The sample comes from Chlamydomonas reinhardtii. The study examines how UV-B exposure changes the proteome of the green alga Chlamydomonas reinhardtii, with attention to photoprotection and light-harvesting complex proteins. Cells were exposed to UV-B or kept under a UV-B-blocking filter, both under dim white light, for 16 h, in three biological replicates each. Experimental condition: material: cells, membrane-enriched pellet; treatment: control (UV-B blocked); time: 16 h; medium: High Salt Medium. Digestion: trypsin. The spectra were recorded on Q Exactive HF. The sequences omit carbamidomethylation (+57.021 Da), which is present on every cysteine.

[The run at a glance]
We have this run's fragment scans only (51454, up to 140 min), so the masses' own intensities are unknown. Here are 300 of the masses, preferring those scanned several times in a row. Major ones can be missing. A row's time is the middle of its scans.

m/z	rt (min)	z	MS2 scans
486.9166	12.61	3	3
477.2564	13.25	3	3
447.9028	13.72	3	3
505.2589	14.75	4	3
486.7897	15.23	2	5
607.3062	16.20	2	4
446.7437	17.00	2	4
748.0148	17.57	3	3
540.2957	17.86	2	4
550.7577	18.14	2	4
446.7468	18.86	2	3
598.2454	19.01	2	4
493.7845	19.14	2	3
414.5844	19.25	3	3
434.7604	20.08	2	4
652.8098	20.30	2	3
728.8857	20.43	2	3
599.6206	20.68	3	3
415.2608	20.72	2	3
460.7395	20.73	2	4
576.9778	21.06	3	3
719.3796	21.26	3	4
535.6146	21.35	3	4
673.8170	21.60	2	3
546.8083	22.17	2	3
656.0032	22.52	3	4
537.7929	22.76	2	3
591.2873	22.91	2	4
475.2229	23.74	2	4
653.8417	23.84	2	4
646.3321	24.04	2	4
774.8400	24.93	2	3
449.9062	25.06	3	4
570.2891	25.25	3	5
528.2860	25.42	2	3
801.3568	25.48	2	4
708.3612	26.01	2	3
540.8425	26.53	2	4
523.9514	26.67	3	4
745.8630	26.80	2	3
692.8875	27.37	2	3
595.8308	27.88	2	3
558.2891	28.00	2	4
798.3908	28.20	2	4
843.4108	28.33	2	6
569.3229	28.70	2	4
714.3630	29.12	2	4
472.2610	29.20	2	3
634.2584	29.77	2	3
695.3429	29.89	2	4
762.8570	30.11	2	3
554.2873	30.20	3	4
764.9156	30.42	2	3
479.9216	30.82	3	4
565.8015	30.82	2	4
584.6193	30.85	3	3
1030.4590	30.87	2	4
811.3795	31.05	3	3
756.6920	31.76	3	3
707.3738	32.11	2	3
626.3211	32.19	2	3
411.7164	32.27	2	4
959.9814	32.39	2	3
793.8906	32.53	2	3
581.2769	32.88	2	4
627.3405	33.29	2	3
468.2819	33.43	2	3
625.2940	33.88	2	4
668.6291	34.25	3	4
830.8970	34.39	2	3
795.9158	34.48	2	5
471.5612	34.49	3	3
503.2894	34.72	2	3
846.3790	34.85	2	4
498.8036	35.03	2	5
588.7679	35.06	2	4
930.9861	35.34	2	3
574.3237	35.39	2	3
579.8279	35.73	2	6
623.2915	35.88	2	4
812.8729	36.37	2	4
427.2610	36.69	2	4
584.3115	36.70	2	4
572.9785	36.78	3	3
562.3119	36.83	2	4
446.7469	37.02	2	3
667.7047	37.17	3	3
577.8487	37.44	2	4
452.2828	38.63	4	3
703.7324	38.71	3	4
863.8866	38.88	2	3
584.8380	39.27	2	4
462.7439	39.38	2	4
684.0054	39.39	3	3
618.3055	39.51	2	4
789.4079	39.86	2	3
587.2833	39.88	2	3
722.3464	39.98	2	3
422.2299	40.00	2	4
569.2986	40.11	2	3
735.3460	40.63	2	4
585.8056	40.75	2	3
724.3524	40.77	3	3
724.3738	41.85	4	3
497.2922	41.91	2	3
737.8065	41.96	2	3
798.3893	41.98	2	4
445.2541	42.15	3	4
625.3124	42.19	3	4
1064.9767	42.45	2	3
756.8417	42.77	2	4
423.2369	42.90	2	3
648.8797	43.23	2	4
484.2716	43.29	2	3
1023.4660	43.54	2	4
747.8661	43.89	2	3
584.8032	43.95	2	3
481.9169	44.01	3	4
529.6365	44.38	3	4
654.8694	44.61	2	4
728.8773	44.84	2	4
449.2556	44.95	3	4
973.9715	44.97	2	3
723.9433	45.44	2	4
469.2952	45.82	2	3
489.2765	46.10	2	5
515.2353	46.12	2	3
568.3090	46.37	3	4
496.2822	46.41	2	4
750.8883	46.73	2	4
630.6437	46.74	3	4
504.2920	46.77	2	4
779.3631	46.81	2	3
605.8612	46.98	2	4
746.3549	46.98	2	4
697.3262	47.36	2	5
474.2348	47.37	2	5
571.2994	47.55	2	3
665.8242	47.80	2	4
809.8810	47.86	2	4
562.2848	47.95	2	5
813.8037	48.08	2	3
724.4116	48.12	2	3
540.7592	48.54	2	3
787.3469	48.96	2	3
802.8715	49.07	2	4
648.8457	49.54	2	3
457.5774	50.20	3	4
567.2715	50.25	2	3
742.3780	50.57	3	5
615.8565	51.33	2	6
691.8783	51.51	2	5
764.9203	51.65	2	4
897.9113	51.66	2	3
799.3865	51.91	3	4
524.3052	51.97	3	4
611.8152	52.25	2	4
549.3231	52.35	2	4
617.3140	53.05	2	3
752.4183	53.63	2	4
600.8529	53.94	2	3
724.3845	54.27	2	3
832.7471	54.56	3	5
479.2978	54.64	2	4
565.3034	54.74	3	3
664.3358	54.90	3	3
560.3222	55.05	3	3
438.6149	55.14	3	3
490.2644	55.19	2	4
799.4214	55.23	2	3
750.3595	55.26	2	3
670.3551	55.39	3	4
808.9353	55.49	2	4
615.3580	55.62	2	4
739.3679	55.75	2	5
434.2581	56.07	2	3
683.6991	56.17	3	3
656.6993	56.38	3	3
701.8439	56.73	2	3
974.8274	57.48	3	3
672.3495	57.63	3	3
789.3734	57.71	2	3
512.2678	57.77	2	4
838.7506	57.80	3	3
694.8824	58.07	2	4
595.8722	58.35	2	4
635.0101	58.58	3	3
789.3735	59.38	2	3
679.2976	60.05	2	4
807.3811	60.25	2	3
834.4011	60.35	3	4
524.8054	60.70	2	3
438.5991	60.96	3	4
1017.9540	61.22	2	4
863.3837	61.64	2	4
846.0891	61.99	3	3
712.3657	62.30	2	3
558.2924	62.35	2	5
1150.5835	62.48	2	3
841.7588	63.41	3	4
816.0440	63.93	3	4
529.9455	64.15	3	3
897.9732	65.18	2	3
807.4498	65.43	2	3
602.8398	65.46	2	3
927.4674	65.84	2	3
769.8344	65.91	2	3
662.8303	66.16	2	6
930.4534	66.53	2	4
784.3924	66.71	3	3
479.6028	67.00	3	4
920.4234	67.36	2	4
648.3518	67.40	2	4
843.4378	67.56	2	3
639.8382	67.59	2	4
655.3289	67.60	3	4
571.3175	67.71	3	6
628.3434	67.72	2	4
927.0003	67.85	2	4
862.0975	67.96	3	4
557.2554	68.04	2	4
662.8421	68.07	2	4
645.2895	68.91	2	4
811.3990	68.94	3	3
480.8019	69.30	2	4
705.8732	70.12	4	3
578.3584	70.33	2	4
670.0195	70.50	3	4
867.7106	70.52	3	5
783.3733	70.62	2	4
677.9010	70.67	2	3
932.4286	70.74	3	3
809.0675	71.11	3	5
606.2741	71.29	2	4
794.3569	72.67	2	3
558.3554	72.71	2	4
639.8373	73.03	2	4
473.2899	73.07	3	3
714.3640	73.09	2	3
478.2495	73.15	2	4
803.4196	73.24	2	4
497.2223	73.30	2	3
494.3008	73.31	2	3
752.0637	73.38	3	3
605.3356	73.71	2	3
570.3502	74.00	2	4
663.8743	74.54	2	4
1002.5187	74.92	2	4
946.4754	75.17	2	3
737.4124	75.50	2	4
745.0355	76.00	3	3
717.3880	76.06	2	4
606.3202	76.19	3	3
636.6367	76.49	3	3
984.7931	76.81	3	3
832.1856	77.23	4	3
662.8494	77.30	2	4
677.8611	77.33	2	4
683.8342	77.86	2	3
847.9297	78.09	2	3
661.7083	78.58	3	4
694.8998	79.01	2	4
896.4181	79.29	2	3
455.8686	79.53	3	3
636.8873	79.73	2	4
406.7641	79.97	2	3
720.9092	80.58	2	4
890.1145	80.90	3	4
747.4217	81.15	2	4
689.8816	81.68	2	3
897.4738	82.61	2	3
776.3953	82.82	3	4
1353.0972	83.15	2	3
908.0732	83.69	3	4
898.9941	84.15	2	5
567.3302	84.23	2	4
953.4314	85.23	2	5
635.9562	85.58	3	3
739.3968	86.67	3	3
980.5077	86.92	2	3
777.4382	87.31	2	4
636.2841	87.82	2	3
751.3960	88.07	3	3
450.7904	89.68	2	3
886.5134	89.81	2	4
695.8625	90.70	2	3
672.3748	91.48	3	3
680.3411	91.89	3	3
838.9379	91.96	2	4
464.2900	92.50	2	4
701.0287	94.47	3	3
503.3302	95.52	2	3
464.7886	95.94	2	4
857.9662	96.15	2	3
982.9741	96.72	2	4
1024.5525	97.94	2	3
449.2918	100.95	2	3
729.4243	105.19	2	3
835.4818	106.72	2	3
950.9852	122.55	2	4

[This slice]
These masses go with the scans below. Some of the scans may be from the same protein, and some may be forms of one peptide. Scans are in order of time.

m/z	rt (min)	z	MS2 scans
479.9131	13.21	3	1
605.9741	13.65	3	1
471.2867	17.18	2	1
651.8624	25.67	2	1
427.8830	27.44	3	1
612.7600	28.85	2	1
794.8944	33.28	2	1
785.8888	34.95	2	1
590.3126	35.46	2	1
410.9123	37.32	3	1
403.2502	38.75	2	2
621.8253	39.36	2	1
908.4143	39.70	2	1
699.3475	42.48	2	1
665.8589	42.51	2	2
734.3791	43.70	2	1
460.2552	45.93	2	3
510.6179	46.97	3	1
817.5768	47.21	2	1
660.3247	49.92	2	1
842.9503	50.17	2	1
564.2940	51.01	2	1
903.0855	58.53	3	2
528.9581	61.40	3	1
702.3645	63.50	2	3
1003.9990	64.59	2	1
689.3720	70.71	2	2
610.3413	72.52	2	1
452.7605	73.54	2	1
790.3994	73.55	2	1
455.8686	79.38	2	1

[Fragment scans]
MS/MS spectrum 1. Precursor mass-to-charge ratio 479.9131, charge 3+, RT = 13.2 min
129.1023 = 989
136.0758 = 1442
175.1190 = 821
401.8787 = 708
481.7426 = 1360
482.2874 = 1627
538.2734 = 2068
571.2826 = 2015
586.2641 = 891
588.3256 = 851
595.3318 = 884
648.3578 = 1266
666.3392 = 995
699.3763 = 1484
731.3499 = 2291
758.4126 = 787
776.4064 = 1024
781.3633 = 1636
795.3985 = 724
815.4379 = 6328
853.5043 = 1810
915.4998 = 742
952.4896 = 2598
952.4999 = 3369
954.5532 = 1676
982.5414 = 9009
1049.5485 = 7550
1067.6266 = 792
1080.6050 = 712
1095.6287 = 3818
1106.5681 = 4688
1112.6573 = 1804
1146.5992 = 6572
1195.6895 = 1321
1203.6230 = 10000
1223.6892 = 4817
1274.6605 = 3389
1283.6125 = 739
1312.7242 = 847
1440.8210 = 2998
Leading candidate: YGAPPHGGAGVGLER
Confidence: 99%
Source protein: aspartate--tRNA ligase (CHLRE_06g279150v5, A8J1X8)
Interpreted peaks:
- y1, 175.1190
- y8, 758.4126
- y9, 815.4379
- y10, 952.4999
- y11, 1049.5485
- y12, 1146.5992
- y14, 1274.6605
- imm. Y, 136.0758

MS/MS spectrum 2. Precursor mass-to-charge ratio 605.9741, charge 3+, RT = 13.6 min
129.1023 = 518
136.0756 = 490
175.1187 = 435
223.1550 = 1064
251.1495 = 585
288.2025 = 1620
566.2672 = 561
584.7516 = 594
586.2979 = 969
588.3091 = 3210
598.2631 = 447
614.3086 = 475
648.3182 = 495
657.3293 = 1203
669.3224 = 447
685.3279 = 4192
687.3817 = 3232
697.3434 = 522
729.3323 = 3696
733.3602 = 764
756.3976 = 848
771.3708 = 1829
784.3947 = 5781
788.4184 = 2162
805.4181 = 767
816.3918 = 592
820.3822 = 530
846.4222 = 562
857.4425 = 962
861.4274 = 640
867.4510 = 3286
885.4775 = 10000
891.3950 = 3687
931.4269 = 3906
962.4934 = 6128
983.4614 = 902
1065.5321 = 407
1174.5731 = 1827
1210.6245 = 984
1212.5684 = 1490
Leading candidate: AAAERGEVM(ox)PTVGQDLR
Confidence: 99%
Source protein: aspartate--tRNA ligase (CHLRE_06g279150v5, A8J1X8)
Interpreted peaks:
- y1, 175.1187
- y2, 288.2025
- y5, 588.3091
- y6, 687.3817
- y7, 788.4184
- y8, 885.4775
- b7, 685.3279
- b8, 784.3947
- b9, 931.4269
- b11-CH4SO, 1065.5321
- a7, 657.3293
- a8, 756.3976

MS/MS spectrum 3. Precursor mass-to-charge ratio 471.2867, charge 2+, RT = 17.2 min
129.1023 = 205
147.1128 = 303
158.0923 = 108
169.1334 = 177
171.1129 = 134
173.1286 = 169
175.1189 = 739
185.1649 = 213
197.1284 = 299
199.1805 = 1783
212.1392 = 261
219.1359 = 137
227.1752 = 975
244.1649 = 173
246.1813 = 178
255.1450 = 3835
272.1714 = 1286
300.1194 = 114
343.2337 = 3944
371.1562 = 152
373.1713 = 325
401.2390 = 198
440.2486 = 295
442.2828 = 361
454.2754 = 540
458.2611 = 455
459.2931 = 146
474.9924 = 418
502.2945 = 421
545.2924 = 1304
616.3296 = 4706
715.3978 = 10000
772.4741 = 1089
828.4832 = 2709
Leading candidate: ILVASDPVK
Confidence: 99%
Source protein: peptidylprolyl isomerase (CHLRE_03g189800v5, A8IRU6)
Interpreted peaks:
- y1, 147.1128
- y2, 246.1813
- y3, 343.2337
- y4, 458.2611
- y5, 545.2924
- y6, 616.3296
- y7, 715.3978
- y8, 828.4832
- b2, 227.1752
- y1-H2O, 129.1023
- y4-H2O, 440.2486
- a2, 199.1805
- int PV-CO, 169.1334
- int VA, 171.1129
- int PV, 197.1284
- int SDP, 300.1194
- int ASDP, 371.1562
- int VASD, 373.1713

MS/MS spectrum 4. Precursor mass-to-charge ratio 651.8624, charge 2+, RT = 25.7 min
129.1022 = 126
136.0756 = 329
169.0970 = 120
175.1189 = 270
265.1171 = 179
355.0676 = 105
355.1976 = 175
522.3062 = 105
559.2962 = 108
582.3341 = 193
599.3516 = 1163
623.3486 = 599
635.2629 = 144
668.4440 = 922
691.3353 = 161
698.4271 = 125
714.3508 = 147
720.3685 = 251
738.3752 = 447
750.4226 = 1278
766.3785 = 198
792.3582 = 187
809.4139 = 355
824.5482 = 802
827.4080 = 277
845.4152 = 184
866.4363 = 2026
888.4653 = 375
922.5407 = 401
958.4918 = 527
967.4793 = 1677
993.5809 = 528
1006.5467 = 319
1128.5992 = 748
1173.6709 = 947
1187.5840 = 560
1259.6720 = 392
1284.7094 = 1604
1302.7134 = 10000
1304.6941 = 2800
Leading candidate: EYADRPLLLGR
Confidence: 99%
Source protein: peptidylprolyl isomerase (CHLRE_03g189800v5, A8IRU6)
Interpreted peaks:
- y1, 175.1189
- y6, 668.4440
- y7, 824.5482
- y10, 1173.6709
- b7, 845.4152
- b8, 958.4918
- b10, 1128.5992
- y8-NH3, 922.5407
- y9-NH3, 993.5809
- b7-H2O, 827.4080
- a2, 265.1171
- prec, 1302.7134
- imm. Y, 136.0756

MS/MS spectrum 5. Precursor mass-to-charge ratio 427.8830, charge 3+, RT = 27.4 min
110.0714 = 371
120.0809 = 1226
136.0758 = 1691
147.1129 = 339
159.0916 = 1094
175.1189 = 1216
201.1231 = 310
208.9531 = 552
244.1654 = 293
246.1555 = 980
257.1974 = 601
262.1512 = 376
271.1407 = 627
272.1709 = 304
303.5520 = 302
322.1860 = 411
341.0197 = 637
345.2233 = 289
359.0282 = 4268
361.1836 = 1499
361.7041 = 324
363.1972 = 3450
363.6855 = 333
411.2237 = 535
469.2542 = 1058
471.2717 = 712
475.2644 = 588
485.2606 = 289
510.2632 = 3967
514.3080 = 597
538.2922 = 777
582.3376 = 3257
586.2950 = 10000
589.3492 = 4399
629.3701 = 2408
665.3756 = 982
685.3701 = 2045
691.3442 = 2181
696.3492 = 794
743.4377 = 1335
Leading candidate: RLGSGDWFTSR
Confidence: 99%
Source protein: Phosphatase PP2A regulatory subunit A/Splicing factor 3B subunit 1-like HEAT repeat domain-containing protein (CHLRE_11g477300v5, A0A2K3D8G0)
Interpreted peaks:
- y1, 175.1189
- y2, 262.1512
- y3, 363.1972
- y4, 510.2632
- y5, 696.3492
- b5, 471.2717
- b6, 586.2950
- imm. F, 120.0809
- imm. W, 159.0916

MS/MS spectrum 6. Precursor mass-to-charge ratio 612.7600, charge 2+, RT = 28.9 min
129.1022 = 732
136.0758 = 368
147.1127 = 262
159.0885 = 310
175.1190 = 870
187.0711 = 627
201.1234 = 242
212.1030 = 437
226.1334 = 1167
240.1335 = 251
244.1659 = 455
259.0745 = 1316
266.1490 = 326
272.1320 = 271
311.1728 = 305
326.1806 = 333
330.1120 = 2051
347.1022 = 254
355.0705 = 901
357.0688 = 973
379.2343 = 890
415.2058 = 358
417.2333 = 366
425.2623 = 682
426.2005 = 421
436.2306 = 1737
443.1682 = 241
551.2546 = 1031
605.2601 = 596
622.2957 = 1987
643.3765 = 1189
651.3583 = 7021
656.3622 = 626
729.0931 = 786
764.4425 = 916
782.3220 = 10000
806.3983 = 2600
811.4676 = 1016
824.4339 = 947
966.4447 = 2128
Leading candidate: (pyro)-QM(ox)AICADFNR
Confidence: 99%
Source protein: aspartate--tRNA ligase (CHLRE_06g279150v5, A8J1X8)
Interpreted peaks:
- y1, 175.1190
- y3, 436.2306
- y4, 551.2546
- y5, 622.2957
- y6, 782.3220
- y8, 966.4447
- b2, 259.0745
- b3, 330.1120
- y2-NH3, 272.1320
- int AD, 187.0711
- int CAD, 347.1022

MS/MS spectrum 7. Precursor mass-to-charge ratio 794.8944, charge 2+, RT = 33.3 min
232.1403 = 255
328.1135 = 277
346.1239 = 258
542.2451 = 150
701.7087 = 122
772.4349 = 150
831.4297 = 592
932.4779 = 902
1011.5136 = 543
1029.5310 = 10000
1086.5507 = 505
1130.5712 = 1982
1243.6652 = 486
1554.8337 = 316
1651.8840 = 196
Leading candidate: ESELTPTGSNLLDGR
Confidence: 90%
Source protein: peptidylprolyl isomerase (CHLRE_03g189800v5, A8IRU6)
Interpreted peaks:
- y2, 232.1403
- y8, 831.4297
- y9, 932.4779
- y10, 1029.5310
- y11, 1130.5712
- y12, 1243.6652
- b3, 346.1239
- y10-H2O, 1011.5136
- b3-H2O, 328.1135
- b5-H2O, 542.2451

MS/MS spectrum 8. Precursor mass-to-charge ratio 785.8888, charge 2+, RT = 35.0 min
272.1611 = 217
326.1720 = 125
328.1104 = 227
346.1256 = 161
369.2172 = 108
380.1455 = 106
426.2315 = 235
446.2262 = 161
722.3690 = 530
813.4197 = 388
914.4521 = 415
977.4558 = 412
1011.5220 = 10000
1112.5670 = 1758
Leading candidate: ESELTPTGSNLLD(-h2o)GR
Confidence: 30%
Also possible: ESELTPTGS(-h2o)NLLDGR [10%]; something unlisted [60%]
Source protein: peptidylprolyl isomerase (CHLRE_03g189800v5, A8IRU6), if the peptide is right
Interpreted peaks, assuming the first:
- y8, 813.4197
- y10, 1011.5220
- y11, 1112.5670
- b3, 346.1256
- b3-H2O, 328.1104

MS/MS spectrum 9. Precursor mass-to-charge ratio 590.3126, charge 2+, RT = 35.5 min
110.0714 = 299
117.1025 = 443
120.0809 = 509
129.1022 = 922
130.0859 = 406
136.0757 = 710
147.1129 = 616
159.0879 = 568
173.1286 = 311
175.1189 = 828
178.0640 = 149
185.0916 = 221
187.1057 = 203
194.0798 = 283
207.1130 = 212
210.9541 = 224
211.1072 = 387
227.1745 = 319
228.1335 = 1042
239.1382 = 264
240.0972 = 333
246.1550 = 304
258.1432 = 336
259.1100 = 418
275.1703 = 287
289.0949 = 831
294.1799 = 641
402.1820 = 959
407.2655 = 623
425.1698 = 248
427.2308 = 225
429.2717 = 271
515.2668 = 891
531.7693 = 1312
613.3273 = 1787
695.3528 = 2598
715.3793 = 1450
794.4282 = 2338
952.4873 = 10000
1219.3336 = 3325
Leading candidate: VQSAVCQLFK
Confidence: 99%
Source protein: aspartate--tRNA ligase (CHLRE_06g279150v5, A8J1X8)
Interpreted peaks:
- y1, 147.1129
- y2, 294.1799
- y3, 407.2655
- y5, 695.3528
- y6, 794.4282
- y8, 952.4873
- b2, 228.1335
- y1-H2O, 129.1022
- y1-NH3, 130.0859
- y9-H2O^2, 531.7693
- b2-NH3, 211.1072
- int SAV, 258.1432
- int CQ, 289.0949
- int CQL, 402.1820
- imm. F, 120.0809

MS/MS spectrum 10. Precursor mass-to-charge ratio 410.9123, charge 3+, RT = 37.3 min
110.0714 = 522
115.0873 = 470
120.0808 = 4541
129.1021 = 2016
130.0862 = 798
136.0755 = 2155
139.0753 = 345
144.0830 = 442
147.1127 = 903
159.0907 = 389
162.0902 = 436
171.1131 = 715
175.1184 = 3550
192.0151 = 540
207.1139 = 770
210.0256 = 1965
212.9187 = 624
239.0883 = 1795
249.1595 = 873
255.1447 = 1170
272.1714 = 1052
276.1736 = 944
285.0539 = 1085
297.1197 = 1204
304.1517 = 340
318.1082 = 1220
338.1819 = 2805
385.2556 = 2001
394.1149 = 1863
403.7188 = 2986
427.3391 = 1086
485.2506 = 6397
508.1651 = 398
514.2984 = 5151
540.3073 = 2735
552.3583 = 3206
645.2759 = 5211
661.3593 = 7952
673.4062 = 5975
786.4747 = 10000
Leading candidate: KLQTVFELPR
Confidence: 99%
Source protein: Vacuolar protein sorting-associated protein 51 homolog (CHLRE_09g404650v5, A0A2K3DCK6)
Interpreted peaks:
- y1, 175.1184
- y2, 272.1714
- y3, 385.2556
- y4, 514.2984
- y5, 661.3593
- y2-NH3, 255.1447
- imm. F, 120.0808

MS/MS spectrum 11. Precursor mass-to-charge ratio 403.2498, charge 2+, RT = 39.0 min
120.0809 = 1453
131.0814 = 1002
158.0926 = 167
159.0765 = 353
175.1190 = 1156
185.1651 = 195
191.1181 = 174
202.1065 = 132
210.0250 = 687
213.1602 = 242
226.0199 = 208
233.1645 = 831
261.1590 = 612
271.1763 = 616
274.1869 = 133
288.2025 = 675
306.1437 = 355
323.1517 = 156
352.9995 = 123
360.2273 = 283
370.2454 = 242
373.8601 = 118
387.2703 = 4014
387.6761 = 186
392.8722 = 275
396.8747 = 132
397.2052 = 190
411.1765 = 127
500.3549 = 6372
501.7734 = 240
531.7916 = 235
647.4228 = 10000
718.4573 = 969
Leading candidate: SAFLVLR
Confidence: 99%
Source protein: aspartate--tRNA ligase (CHLRE_06g279150v5, A8J1X8)
Interpreted peaks:
- y1, 175.1190
- y2, 288.2025
- y3, 387.2703
- y4, 500.3549
- y5, 647.4228
- y6, 718.4573
- b2, 159.0765
- b3, 306.1437
- y1-NH3, 158.0926
- y2-NH3, 271.1763
- y3-NH3, 370.2454
- a2, 131.0814
- int LV-CO, 185.1651
- int LV, 213.1602
- int FL-CO, 233.1645
- int FL, 261.1590
- int FLV, 360.2273
- imm. F, 120.0809

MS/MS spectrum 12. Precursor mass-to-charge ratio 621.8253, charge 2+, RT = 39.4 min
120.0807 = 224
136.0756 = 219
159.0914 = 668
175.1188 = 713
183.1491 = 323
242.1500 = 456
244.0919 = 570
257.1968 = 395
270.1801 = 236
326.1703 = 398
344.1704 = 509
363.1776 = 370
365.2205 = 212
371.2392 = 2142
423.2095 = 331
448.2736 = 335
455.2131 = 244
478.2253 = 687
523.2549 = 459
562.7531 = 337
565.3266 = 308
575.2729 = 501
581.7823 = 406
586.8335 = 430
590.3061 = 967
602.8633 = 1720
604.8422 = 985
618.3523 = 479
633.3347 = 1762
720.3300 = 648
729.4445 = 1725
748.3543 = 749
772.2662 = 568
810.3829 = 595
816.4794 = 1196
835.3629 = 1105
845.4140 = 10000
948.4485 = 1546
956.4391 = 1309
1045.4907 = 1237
Leading candidate: GVIQPDFDPVR
Confidence: 99%
Source protein: indole-3-glycerol-phosphate synthase (CHLRE_13g602350v5, A0A2K3D197)
Interpreted peaks:
- y1, 175.1188
- y3, 371.2392
- y5, 633.3347
- y6, 748.3543
- y7, 845.4140
- y7^2, 423.2095
- b3, 270.1801
- y8-NH3, 956.4391
- int IQ, 242.1500
- imm. F, 120.0807

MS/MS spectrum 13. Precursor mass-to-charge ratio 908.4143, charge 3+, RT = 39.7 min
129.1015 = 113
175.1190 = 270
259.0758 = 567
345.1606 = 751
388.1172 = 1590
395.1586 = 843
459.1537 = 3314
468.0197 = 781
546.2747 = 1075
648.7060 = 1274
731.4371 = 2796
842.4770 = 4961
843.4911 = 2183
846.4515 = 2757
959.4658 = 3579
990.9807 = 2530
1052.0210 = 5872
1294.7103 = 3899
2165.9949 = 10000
Leading candidate: (pyro)-QM(ox)EAVGQPFDREDM(ox)LDDVRETVK
Confidence: 90%
Source protein: peptidylprolyl isomerase (CHLRE_01g001750v5, A8JD56)
Interpreted peaks:
- y6, 731.4371
- y7, 846.4515
- y16^2, 990.9807
- y18, 2165.9949
- b2, 259.0758
- b3, 388.1172
- b4, 459.1537
- y1-H2O, 129.1015
- b4-CH4SO, 395.1586

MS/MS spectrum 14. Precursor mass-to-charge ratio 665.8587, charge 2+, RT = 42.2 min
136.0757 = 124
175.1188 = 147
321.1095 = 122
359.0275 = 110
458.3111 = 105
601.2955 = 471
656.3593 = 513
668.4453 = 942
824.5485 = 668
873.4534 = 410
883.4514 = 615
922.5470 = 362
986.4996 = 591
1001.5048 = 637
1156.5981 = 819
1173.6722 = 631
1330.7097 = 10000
Relative to scan 4, this peptide measures about 27.99 Da heavier. Recurring here: scan 4's y1, y6, y7 and y10. Moved by the same mass: scan 4's b8 to 986.4996, b10 to 1156.5981.
Leading candidate: (fo)-EYADRPLLLGR
Confidence: 85%
Also possible: something unlisted [15%]
Source protein: peptidylprolyl isomerase (CHLRE_03g189800v5, A8IRU6)
Interpreted peaks:
- y1, 175.1188
- y4, 458.3111
- y6, 668.4453
- y7, 824.5485
- y10, 1173.6722
- b2, 321.1095
- b8, 986.4996
- b10, 1156.5981
- y8-NH3, 922.5470
- prec, 1330.7097
- imm. Y, 136.0757

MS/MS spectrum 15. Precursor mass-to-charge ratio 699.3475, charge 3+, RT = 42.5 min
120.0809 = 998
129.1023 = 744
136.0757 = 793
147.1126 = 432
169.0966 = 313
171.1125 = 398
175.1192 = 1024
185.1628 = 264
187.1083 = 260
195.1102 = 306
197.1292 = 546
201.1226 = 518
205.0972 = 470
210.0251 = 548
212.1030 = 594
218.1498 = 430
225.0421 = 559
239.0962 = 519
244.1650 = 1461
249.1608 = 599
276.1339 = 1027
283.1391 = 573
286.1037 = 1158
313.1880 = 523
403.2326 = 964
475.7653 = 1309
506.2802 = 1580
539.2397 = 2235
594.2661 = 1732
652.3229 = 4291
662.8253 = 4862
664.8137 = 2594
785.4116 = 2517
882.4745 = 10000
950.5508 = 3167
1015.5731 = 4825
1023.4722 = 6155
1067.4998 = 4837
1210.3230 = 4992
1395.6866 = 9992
Leading candidate: HAGLCLETQGFPNAINEPK
Confidence: 90%
Source protein: Aldose 1-epimerase (CHLRE_06g262050v5, A8HXA9)
Interpreted peaks:
- y1, 147.1126
- y2, 244.1650
- y3^2, 187.1083
- y7, 785.4116
- y8, 882.4745
- b5, 539.2397
- b6, 652.3229
- b10, 1067.4998
- y1-H2O, 129.1023
- int PNA, 283.1391
- imm. F, 120.0809

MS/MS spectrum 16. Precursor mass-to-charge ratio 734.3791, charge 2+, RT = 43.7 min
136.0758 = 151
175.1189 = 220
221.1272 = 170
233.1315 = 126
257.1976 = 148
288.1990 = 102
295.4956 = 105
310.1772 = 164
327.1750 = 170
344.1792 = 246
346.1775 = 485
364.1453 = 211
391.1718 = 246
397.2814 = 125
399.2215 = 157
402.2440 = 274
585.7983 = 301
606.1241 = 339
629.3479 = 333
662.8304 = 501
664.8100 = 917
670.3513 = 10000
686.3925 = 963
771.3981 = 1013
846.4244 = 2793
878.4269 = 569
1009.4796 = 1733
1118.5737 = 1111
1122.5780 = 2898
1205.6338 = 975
Leading candidate: VVM(ox)LYCGLNNIR
Confidence: 99%
Source protein: aspartate--tRNA ligase (CHLRE_06g279150v5, A8J1X8)
Interpreted peaks:
- y1, 175.1189
- y2, 288.1990
- y3, 402.2440
- y6, 686.3925
- y7, 846.4244
- y8, 1009.4796
- y9, 1122.5780
- b3, 346.1775
- imm. Y, 136.0758

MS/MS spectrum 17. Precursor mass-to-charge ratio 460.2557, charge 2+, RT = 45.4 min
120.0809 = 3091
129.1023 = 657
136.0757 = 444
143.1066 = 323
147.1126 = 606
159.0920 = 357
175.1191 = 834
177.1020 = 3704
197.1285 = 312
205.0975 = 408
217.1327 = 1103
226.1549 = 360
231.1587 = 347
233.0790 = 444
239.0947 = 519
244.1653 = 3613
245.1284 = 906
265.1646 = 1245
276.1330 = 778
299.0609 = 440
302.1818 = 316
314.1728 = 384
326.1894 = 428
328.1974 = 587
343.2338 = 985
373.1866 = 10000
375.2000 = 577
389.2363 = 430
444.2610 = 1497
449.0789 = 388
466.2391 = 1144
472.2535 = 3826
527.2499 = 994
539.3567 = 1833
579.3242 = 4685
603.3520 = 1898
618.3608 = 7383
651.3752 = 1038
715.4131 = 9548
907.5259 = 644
Leading candidate: GFPFQVPK
Confidence: 99%
Source protein: peptidylprolyl isomerase (CHLRE_03g189800v5, A8IRU6)
Interpreted peaks:
- y1, 147.1126
- y2, 244.1653
- y3, 343.2338
- y5, 618.3608
- y6, 715.4131
- b2, 205.0975
- y1-H2O, 129.1023
- y2-H2O, 226.1549
- a2, 177.1020
- int VP, 197.1285
- int FP-CO, 217.1327
- int FP, 245.1284
- int FQ, 276.1330
- int PFQ, 373.1866
- int FQV, 375.2000
- int PFQV, 472.2535
- imm. F, 120.0809

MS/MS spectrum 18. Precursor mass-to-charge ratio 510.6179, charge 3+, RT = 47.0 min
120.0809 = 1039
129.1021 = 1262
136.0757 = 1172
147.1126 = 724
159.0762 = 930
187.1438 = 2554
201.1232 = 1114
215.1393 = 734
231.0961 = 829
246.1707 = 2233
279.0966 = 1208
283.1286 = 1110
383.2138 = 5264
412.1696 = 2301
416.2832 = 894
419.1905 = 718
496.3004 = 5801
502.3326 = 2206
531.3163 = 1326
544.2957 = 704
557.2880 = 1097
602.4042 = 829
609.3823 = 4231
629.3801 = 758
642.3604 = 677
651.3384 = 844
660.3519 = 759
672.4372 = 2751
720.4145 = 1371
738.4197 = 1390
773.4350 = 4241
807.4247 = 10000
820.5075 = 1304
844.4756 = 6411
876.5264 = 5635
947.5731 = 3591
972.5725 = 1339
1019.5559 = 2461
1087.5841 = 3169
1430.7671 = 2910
Leading candidate: VTELDKALEDAVVK
Confidence: 99%
Source protein: peptidylprolyl isomerase (CHLRE_01g001750v5, A8JD56)
Interpreted peaks:
- y1, 147.1126
- y4, 416.2832
- y5, 531.3163
- y6, 660.3519
- y7, 773.4350
- y8, 844.4756
- y9, 972.5725
- y10, 1087.5841
- y10^2, 544.2957
- y13, 1430.7671
- b2, 201.1232
- y1-H2O, 129.1021

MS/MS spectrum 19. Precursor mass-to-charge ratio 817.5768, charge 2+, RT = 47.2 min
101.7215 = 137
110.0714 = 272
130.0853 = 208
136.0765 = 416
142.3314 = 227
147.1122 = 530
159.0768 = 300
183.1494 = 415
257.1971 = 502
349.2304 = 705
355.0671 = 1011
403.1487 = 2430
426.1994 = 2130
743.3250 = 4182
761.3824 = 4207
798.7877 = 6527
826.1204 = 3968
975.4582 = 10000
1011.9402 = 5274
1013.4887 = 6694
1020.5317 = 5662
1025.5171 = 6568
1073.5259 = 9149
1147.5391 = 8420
Leading candidate: not identified

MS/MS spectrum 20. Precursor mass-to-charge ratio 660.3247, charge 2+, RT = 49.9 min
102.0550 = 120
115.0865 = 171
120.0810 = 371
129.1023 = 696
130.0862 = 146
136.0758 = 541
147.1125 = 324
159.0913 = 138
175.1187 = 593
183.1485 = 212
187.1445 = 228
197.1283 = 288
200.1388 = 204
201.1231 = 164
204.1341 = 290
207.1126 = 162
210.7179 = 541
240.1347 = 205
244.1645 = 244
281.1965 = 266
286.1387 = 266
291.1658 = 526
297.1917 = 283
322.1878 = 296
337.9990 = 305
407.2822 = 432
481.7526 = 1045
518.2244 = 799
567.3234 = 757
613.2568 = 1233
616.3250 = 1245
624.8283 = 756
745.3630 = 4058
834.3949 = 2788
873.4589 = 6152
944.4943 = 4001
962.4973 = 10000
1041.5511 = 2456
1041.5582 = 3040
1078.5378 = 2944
Leading candidate: YDPAKEFFFR
Confidence: 99%
Source protein: peptidylprolyl isomerase (CHLRE_01g001750v5, A8JD56)
Interpreted peaks:
- y1, 175.1187
- y2, 322.1878
- y4, 616.3250
- y5, 745.3630
- y6, 873.4589
- y7, 944.4943
- y8, 1041.5511
- int PAK, 297.1917
- imm. E, 102.0550
- imm. F, 120.0810
- imm. Y, 136.0758

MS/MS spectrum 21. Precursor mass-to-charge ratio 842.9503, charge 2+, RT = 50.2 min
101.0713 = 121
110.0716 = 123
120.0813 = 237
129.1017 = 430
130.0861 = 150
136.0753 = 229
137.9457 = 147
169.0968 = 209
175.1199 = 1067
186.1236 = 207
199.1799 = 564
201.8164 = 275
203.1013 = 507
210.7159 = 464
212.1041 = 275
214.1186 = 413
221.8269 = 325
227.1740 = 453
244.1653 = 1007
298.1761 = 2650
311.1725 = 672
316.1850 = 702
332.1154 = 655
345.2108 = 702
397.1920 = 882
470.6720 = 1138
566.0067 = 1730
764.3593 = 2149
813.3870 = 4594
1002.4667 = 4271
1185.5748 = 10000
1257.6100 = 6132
Leading candidate: TTLLAEGFQEIHTPK
Confidence: 90%
Source protein: aspartate--tRNA ligase (CHLRE_06g279150v5, A8J1X8)
Interpreted peaks:
- y2, 244.1653
- y3, 345.2108
- y10, 1185.5748
- b2, 203.1013
- b3, 316.1850
- y1-H2O, 129.1017
- y1-NH3, 130.0861
- b3-H2O, 298.1761
- imm. Q, 101.0713
- imm. H, 110.0716
- imm. F, 120.0813

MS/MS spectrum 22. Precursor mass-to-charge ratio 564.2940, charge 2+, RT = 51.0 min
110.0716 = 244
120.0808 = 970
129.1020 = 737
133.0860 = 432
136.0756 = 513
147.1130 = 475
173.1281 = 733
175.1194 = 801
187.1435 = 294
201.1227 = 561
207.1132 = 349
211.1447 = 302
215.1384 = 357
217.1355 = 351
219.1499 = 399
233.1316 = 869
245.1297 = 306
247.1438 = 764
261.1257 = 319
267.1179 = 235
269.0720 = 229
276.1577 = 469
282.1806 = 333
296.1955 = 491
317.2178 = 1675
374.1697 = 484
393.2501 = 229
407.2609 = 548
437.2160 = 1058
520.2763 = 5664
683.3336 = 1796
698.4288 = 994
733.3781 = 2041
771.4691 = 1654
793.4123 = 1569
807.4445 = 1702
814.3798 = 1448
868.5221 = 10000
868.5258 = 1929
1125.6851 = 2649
Leading candidate: VTIMYPFEK
Confidence: 99%
Source protein: NADH:ubiquinone oxidoreductase subunit 8 (CHLRE_12g496750v5, Q6V9B1)
Interpreted peaks:
- y1, 147.1130
- y2, 276.1577
- y4, 520.2763
- y5, 683.3336
- y6, 814.3798
- b2, 201.1227
- y1-H2O, 129.1020
- b3-H2O, 296.1955
- a2, 173.1281
- int PFE, 374.1697
- imm. F, 120.0808
- imm. Y, 136.0756

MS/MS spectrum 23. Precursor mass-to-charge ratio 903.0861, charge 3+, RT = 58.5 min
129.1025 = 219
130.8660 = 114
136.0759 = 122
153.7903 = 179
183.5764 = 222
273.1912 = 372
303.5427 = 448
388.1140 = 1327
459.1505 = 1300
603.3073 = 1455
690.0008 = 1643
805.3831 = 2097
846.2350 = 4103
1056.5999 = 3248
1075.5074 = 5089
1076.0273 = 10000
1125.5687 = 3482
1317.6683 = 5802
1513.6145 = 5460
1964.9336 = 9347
Leading candidate: (pyro)-QM(ox)EAVGQPFDREDMLDDVRETVK
Confidence: 60%
Also possible: something unlisted [40%]
Source protein: peptidylprolyl isomerase (CHLRE_01g001750v5, A8JD56), if the peptide is right
Interpreted peaks:
- y10^2, 603.3073
- y16, 1964.9336
- y18^2, 1075.5074
- b3, 388.1140
- b4, 459.1505
- y1-H2O, 129.1025

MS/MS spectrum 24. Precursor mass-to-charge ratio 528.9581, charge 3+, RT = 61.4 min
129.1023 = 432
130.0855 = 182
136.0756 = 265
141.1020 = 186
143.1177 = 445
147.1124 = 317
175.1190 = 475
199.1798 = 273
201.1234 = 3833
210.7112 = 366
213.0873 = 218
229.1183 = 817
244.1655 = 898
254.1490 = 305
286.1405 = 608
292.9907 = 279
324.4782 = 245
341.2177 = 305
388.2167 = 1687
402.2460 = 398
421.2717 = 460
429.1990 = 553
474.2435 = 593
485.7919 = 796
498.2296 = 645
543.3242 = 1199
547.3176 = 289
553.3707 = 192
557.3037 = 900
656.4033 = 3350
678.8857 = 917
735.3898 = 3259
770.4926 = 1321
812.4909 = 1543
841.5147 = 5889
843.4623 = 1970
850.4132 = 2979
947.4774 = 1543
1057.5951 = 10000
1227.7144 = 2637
Leading candidate: DLEGISEALRIPGSK
Confidence: 99%
Source protein: peptidylprolyl isomerase (CHLRE_03g189800v5, A8IRU6)
Interpreted peaks:
- y1, 147.1124
- y4, 388.2167
- y7, 770.4926
- y8, 841.5147
- y8^2, 421.2717
- y9^2, 485.7919
- y10, 1057.5951
- y12, 1227.7144
- y13^2, 678.8857
- b2, 229.1183
- y1-H2O, 129.1023
- y1-NH3, 130.0855
- a2, 201.1234

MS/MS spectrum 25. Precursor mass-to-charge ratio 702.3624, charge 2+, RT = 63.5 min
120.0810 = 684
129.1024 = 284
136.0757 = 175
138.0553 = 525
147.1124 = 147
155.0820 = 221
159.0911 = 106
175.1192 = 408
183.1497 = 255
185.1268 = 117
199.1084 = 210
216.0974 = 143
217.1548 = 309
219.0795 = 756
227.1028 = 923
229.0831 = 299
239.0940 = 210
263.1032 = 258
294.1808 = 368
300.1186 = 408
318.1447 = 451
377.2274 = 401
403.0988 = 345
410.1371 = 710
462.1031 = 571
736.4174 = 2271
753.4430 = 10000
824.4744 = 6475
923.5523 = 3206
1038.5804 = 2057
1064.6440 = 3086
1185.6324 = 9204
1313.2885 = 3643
Leading candidate: AM(ox)FDVAPPVVWR
Confidence: 99%
Source protein: peptidylprolyl isomerase (CHLRE_01g001750v5, A8JD56)
Interpreted peaks:
- y1, 175.1192
- y6, 753.4430
- y6^2, 377.2274
- y7, 824.4744
- y8, 923.5523
- y9, 1038.5804
- y10, 1185.6324
- b2, 219.0795
- y6-NH3, 736.4174
- b2-CH4SO, 155.0820
- int FD, 263.1032
- int PPV, 294.1808
- int M(ox)FD, 410.1371
- imm. F, 120.0810
- imm. W, 159.0911

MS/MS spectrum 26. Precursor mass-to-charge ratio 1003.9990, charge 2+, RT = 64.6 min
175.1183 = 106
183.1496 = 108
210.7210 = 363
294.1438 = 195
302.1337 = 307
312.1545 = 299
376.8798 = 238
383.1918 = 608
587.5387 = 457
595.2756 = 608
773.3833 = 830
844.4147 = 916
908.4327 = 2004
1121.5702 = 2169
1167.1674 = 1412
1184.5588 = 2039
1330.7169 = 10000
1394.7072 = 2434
Leading candidate: (pyro)-QVTAETPIYLANSM(ox)NSLR
Confidence: 90%
Source protein: threonine synthase (CHLRE_10g451900v5, A8HZZ1)
Interpreted peaks:
- y1, 175.1183
- y12, 1394.7072
- b3, 312.1545
- b4, 383.1918
- y7-CH4SO, 773.3833
- y12-CH4SO, 1330.7169
- b3-H2O, 294.1438
- b6-H2O, 595.2756
- int TAE, 302.1337

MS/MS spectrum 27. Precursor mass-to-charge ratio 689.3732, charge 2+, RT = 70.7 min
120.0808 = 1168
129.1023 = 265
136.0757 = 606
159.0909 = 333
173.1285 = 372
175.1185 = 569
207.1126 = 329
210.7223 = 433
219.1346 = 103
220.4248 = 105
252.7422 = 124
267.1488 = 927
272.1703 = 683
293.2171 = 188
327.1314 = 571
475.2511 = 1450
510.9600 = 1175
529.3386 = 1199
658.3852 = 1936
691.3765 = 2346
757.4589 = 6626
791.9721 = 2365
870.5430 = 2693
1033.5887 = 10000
Leading candidate: AGSEYLVELLQR
Confidence: 99%
Source protein: Vacuolar protein sorting-associated protein 51 homolog (CHLRE_09g404650v5, A0A2K3DCK6)
Interpreted peaks:
- y1, 175.1185
- y4, 529.3386
- y5, 658.3852
- y6, 757.4589
- y7, 870.5430
- y8, 1033.5887
- b4-H2O, 327.1314
- imm. Y, 136.0757

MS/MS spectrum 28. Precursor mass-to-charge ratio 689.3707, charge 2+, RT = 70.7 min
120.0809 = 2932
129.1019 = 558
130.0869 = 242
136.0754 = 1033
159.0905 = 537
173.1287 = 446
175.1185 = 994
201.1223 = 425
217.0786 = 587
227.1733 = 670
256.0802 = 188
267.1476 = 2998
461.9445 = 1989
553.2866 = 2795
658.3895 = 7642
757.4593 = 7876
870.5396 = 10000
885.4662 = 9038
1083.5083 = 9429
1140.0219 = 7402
Same precursor as scan 27 and at about the same time. Recurring here: scan 27's y1, y5, y6 and y7.
Leading candidate: AGSEYLVELLQR
Confidence: 90%
Source protein: Vacuolar protein sorting-associated protein 51 homolog (CHLRE_09g404650v5, A0A2K3DCK6)
Interpreted peaks:
- y1, 175.1185
- y5, 658.3895
- y6, 757.4593
- y7, 870.5396
- int LL, 227.1733
- imm. Y, 136.0754

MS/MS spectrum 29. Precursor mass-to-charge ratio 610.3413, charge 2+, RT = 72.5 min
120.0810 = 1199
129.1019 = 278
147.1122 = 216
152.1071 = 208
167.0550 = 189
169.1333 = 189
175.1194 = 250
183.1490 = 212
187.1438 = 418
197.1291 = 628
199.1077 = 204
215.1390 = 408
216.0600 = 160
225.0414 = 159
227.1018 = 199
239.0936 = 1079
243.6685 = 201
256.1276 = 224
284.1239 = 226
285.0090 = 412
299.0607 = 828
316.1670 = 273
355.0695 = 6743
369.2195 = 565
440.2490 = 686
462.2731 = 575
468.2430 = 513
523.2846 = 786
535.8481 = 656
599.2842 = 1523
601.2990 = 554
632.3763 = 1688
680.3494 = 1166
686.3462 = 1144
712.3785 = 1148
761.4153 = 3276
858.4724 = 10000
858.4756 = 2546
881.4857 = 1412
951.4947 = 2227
Leading candidate: LTFPEGIAMLK
Confidence: 99%
Source protein: aspartate--tRNA ligase (CHLRE_06g279150v5, A8J1X8)
Interpreted peaks:
- y1, 147.1122
- y4, 462.2731
- y6, 632.3763
- y7, 761.4153
- y8, 858.4756
- b2, 215.1390
- y1-H2O, 129.1019
- b2-H2O, 197.1291
- a2, 187.1438
- int PEG, 284.1239
- int IAM, 316.1670
- int PEGIA, 468.2430
- int PEGIAM, 599.2842
- imm. F, 120.0810

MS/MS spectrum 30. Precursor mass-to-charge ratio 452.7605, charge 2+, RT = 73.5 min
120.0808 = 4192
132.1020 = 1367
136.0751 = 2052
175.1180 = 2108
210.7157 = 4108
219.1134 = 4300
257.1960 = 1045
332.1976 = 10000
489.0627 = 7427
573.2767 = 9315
Leading candidate: FALVVENI
Confidence: 55%
Also possible: something unlisted [45%]
Source protein: Stage V sporulation protein S (CHLRE_06g258850v5, A8HXS7), if the peptide is right
Interpreted peaks:
- y1, 132.1020
- b2, 219.1134
- b3, 332.1976
- imm. F, 120.0808

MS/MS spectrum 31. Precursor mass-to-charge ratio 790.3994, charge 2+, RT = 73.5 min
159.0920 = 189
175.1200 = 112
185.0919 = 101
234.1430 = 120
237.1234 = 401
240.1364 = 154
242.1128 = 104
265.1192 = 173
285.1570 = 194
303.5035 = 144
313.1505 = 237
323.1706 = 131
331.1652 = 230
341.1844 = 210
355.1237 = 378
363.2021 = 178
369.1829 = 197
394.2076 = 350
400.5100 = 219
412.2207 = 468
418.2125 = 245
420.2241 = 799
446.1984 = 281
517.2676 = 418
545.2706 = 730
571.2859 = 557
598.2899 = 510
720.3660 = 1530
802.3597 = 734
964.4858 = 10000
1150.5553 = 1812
Leading candidate: VGTTAWPFGSGVWSK
Confidence: 90%
Source protein: threonine synthase (CHLRE_10g451900v5, A8HZZ1)
Interpreted peaks:
- y2, 234.1430
- y3, 420.2241
- y7, 720.3660
- y9, 964.4858
- y10, 1150.5553
- b3-H2O, 240.1364
- b4-H2O, 341.1844
- b5-H2O, 412.2207
- b6-H2O, 598.2899
- int PFGSG, 446.1984
- int PFGSGV, 545.2706
- imm. W, 159.0920

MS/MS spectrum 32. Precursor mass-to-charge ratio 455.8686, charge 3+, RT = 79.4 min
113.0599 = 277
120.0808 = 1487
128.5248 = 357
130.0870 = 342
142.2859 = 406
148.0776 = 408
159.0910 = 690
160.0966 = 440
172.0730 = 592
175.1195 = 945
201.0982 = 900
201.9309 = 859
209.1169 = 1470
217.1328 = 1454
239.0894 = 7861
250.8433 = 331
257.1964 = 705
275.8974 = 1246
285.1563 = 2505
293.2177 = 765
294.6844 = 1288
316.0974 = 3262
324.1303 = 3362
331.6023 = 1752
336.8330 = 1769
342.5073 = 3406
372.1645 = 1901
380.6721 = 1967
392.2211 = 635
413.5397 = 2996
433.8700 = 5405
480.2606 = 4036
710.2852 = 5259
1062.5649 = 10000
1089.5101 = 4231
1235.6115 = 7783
Leading candidate: no confident match

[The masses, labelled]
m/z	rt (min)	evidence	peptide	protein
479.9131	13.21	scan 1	YGAPPHGGAGVGLER	aspartate--tRNA ligase (A8J1X8)
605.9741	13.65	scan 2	AAAERGEVM(ox)PTVGQDLR	aspartate--tRNA ligase (A8J1X8)
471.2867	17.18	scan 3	ILVASDPVK	peptidylprolyl isomerase (A8IRU6)
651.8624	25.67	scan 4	EYADRPLLLGR	peptidylprolyl isomerase (A8IRU6)
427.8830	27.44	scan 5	RLGSGDWFTSR	Phosphatase PP2A regulatory subunit A/Splicing factor 3B subunit 1-like HEAT repeat domain-containing protein (A0A2K3D8G0)
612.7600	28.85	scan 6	(pyro)-QM(ox)AICADFNR	aspartate--tRNA ligase (A8J1X8)
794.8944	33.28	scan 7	ESELTPTGSNLLDGR	peptidylprolyl isomerase (A8IRU6)
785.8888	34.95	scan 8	ESELTPTGSNLLD(-h2o)GR (only a guess)	peptidylprolyl isomerase (A8IRU6), if the peptide is right
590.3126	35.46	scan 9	VQSAVCQLFK	aspartate--tRNA ligase (A8J1X8)
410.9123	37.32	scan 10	KLQTVFELPR	Vacuolar protein sorting-associated protein 51 homolog (A0A2K3DCK6)
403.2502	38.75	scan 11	SAFLVLR	aspartate--tRNA ligase (A8J1X8)
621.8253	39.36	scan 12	GVIQPDFDPVR	indole-3-glycerol-phosphate synthase (A0A2K3D197)
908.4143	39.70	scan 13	(pyro)-QM(ox)EAVGQPFDREDM(ox)LDDVRETVK	peptidylprolyl isomerase (A8JD56)
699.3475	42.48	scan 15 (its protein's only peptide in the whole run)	HAGLCLETQGFPNAINEPK	Aldose 1-epimerase (A8HXA9) (rests on one peptide)
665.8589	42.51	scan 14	(fo)-EYADRPLLLGR	peptidylprolyl isomerase (A8IRU6)
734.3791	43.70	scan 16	VVM(ox)LYCGLNNIR	aspartate--tRNA ligase (A8J1X8)
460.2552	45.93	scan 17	GFPFQVPK	peptidylprolyl isomerase (A8IRU6)
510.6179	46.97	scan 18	VTELDKALEDAVVK	peptidylprolyl isomerase (A8JD56)
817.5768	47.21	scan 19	unknown	-
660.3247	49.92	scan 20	YDPAKEFFFR	peptidylprolyl isomerase (A8JD56)
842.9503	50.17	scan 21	TTLLAEGFQEIHTPK	aspartate--tRNA ligase (A8J1X8)
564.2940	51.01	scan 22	VTIMYPFEK	NADH:ubiquinone oxidoreductase subunit 8 (Q6V9B1)
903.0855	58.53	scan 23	(pyro)-QM(ox)EAVGQPFDREDMLDDVRETVK (uncertain)	peptidylprolyl isomerase (A8JD56), if the peptide is right
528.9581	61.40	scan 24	DLEGISEALRIPGSK	peptidylprolyl isomerase (A8IRU6)
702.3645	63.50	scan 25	AM(ox)FDVAPPVVWR	peptidylprolyl isomerase (A8JD56)
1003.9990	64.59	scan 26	(pyro)-QVTAETPIYLANSM(ox)NSLR	threonine synthase (A8HZZ1)
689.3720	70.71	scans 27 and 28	AGSEYLVELLQR	Vacuolar protein sorting-associated protein 51 homolog (A0A2K3DCK6)
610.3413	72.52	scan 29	LTFPEGIAMLK	aspartate--tRNA ligase (A8J1X8)
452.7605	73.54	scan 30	FALVVENI (uncertain)	Stage V sporulation protein S (A8HXS7), if the peptide is right
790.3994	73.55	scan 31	VGTTAWPFGSGVWSK	threonine synthase (A8HZZ1)
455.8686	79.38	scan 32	unknown	-

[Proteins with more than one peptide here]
- Scans 1, 2, 6, 9, 11, 16, 21 and 29: 8 peptides of aspartate--tRNA ligase (CHLRE_06g279150v5, A8J1X8). These scans cover residues 115-121, 208-224, 243-267, 300-309, 389-399 and 505-531 of its 545 residues.
- Scans 3, 4, 7, 14, 17 and 24: 5 peptides of peptidylprolyl isomerase (CHLRE_03g189800v5, A8IRU6). These scans cover residues 73-81, 104-118, 200-218 and 360-374 of its 413 residues. Scan 8 may belong here too.
- Scans 10, 27 and 28: 2 peptides of Vacuolar protein sorting-associated protein 51 homolog (CHLRE_09g404650v5, A0A2K3DCK6). These scans cover residues 171-180 and 546-557 of its 946 residues.
- Scans 13, 18, 20 and 25: 4 peptides of peptidylprolyl isomerase (CHLRE_01g001750v5, A8JD56). These scans cover residues 191-212, 379-392 and 490-512 of its 548 residues. Scan 23 may belong here too.
- Scans 26 and 31: 2 peptides of threonine synthase (CHLRE_10g451900v5, A8HZZ1). These scans cover residues 105-119 and 260-277 of its 498 residues.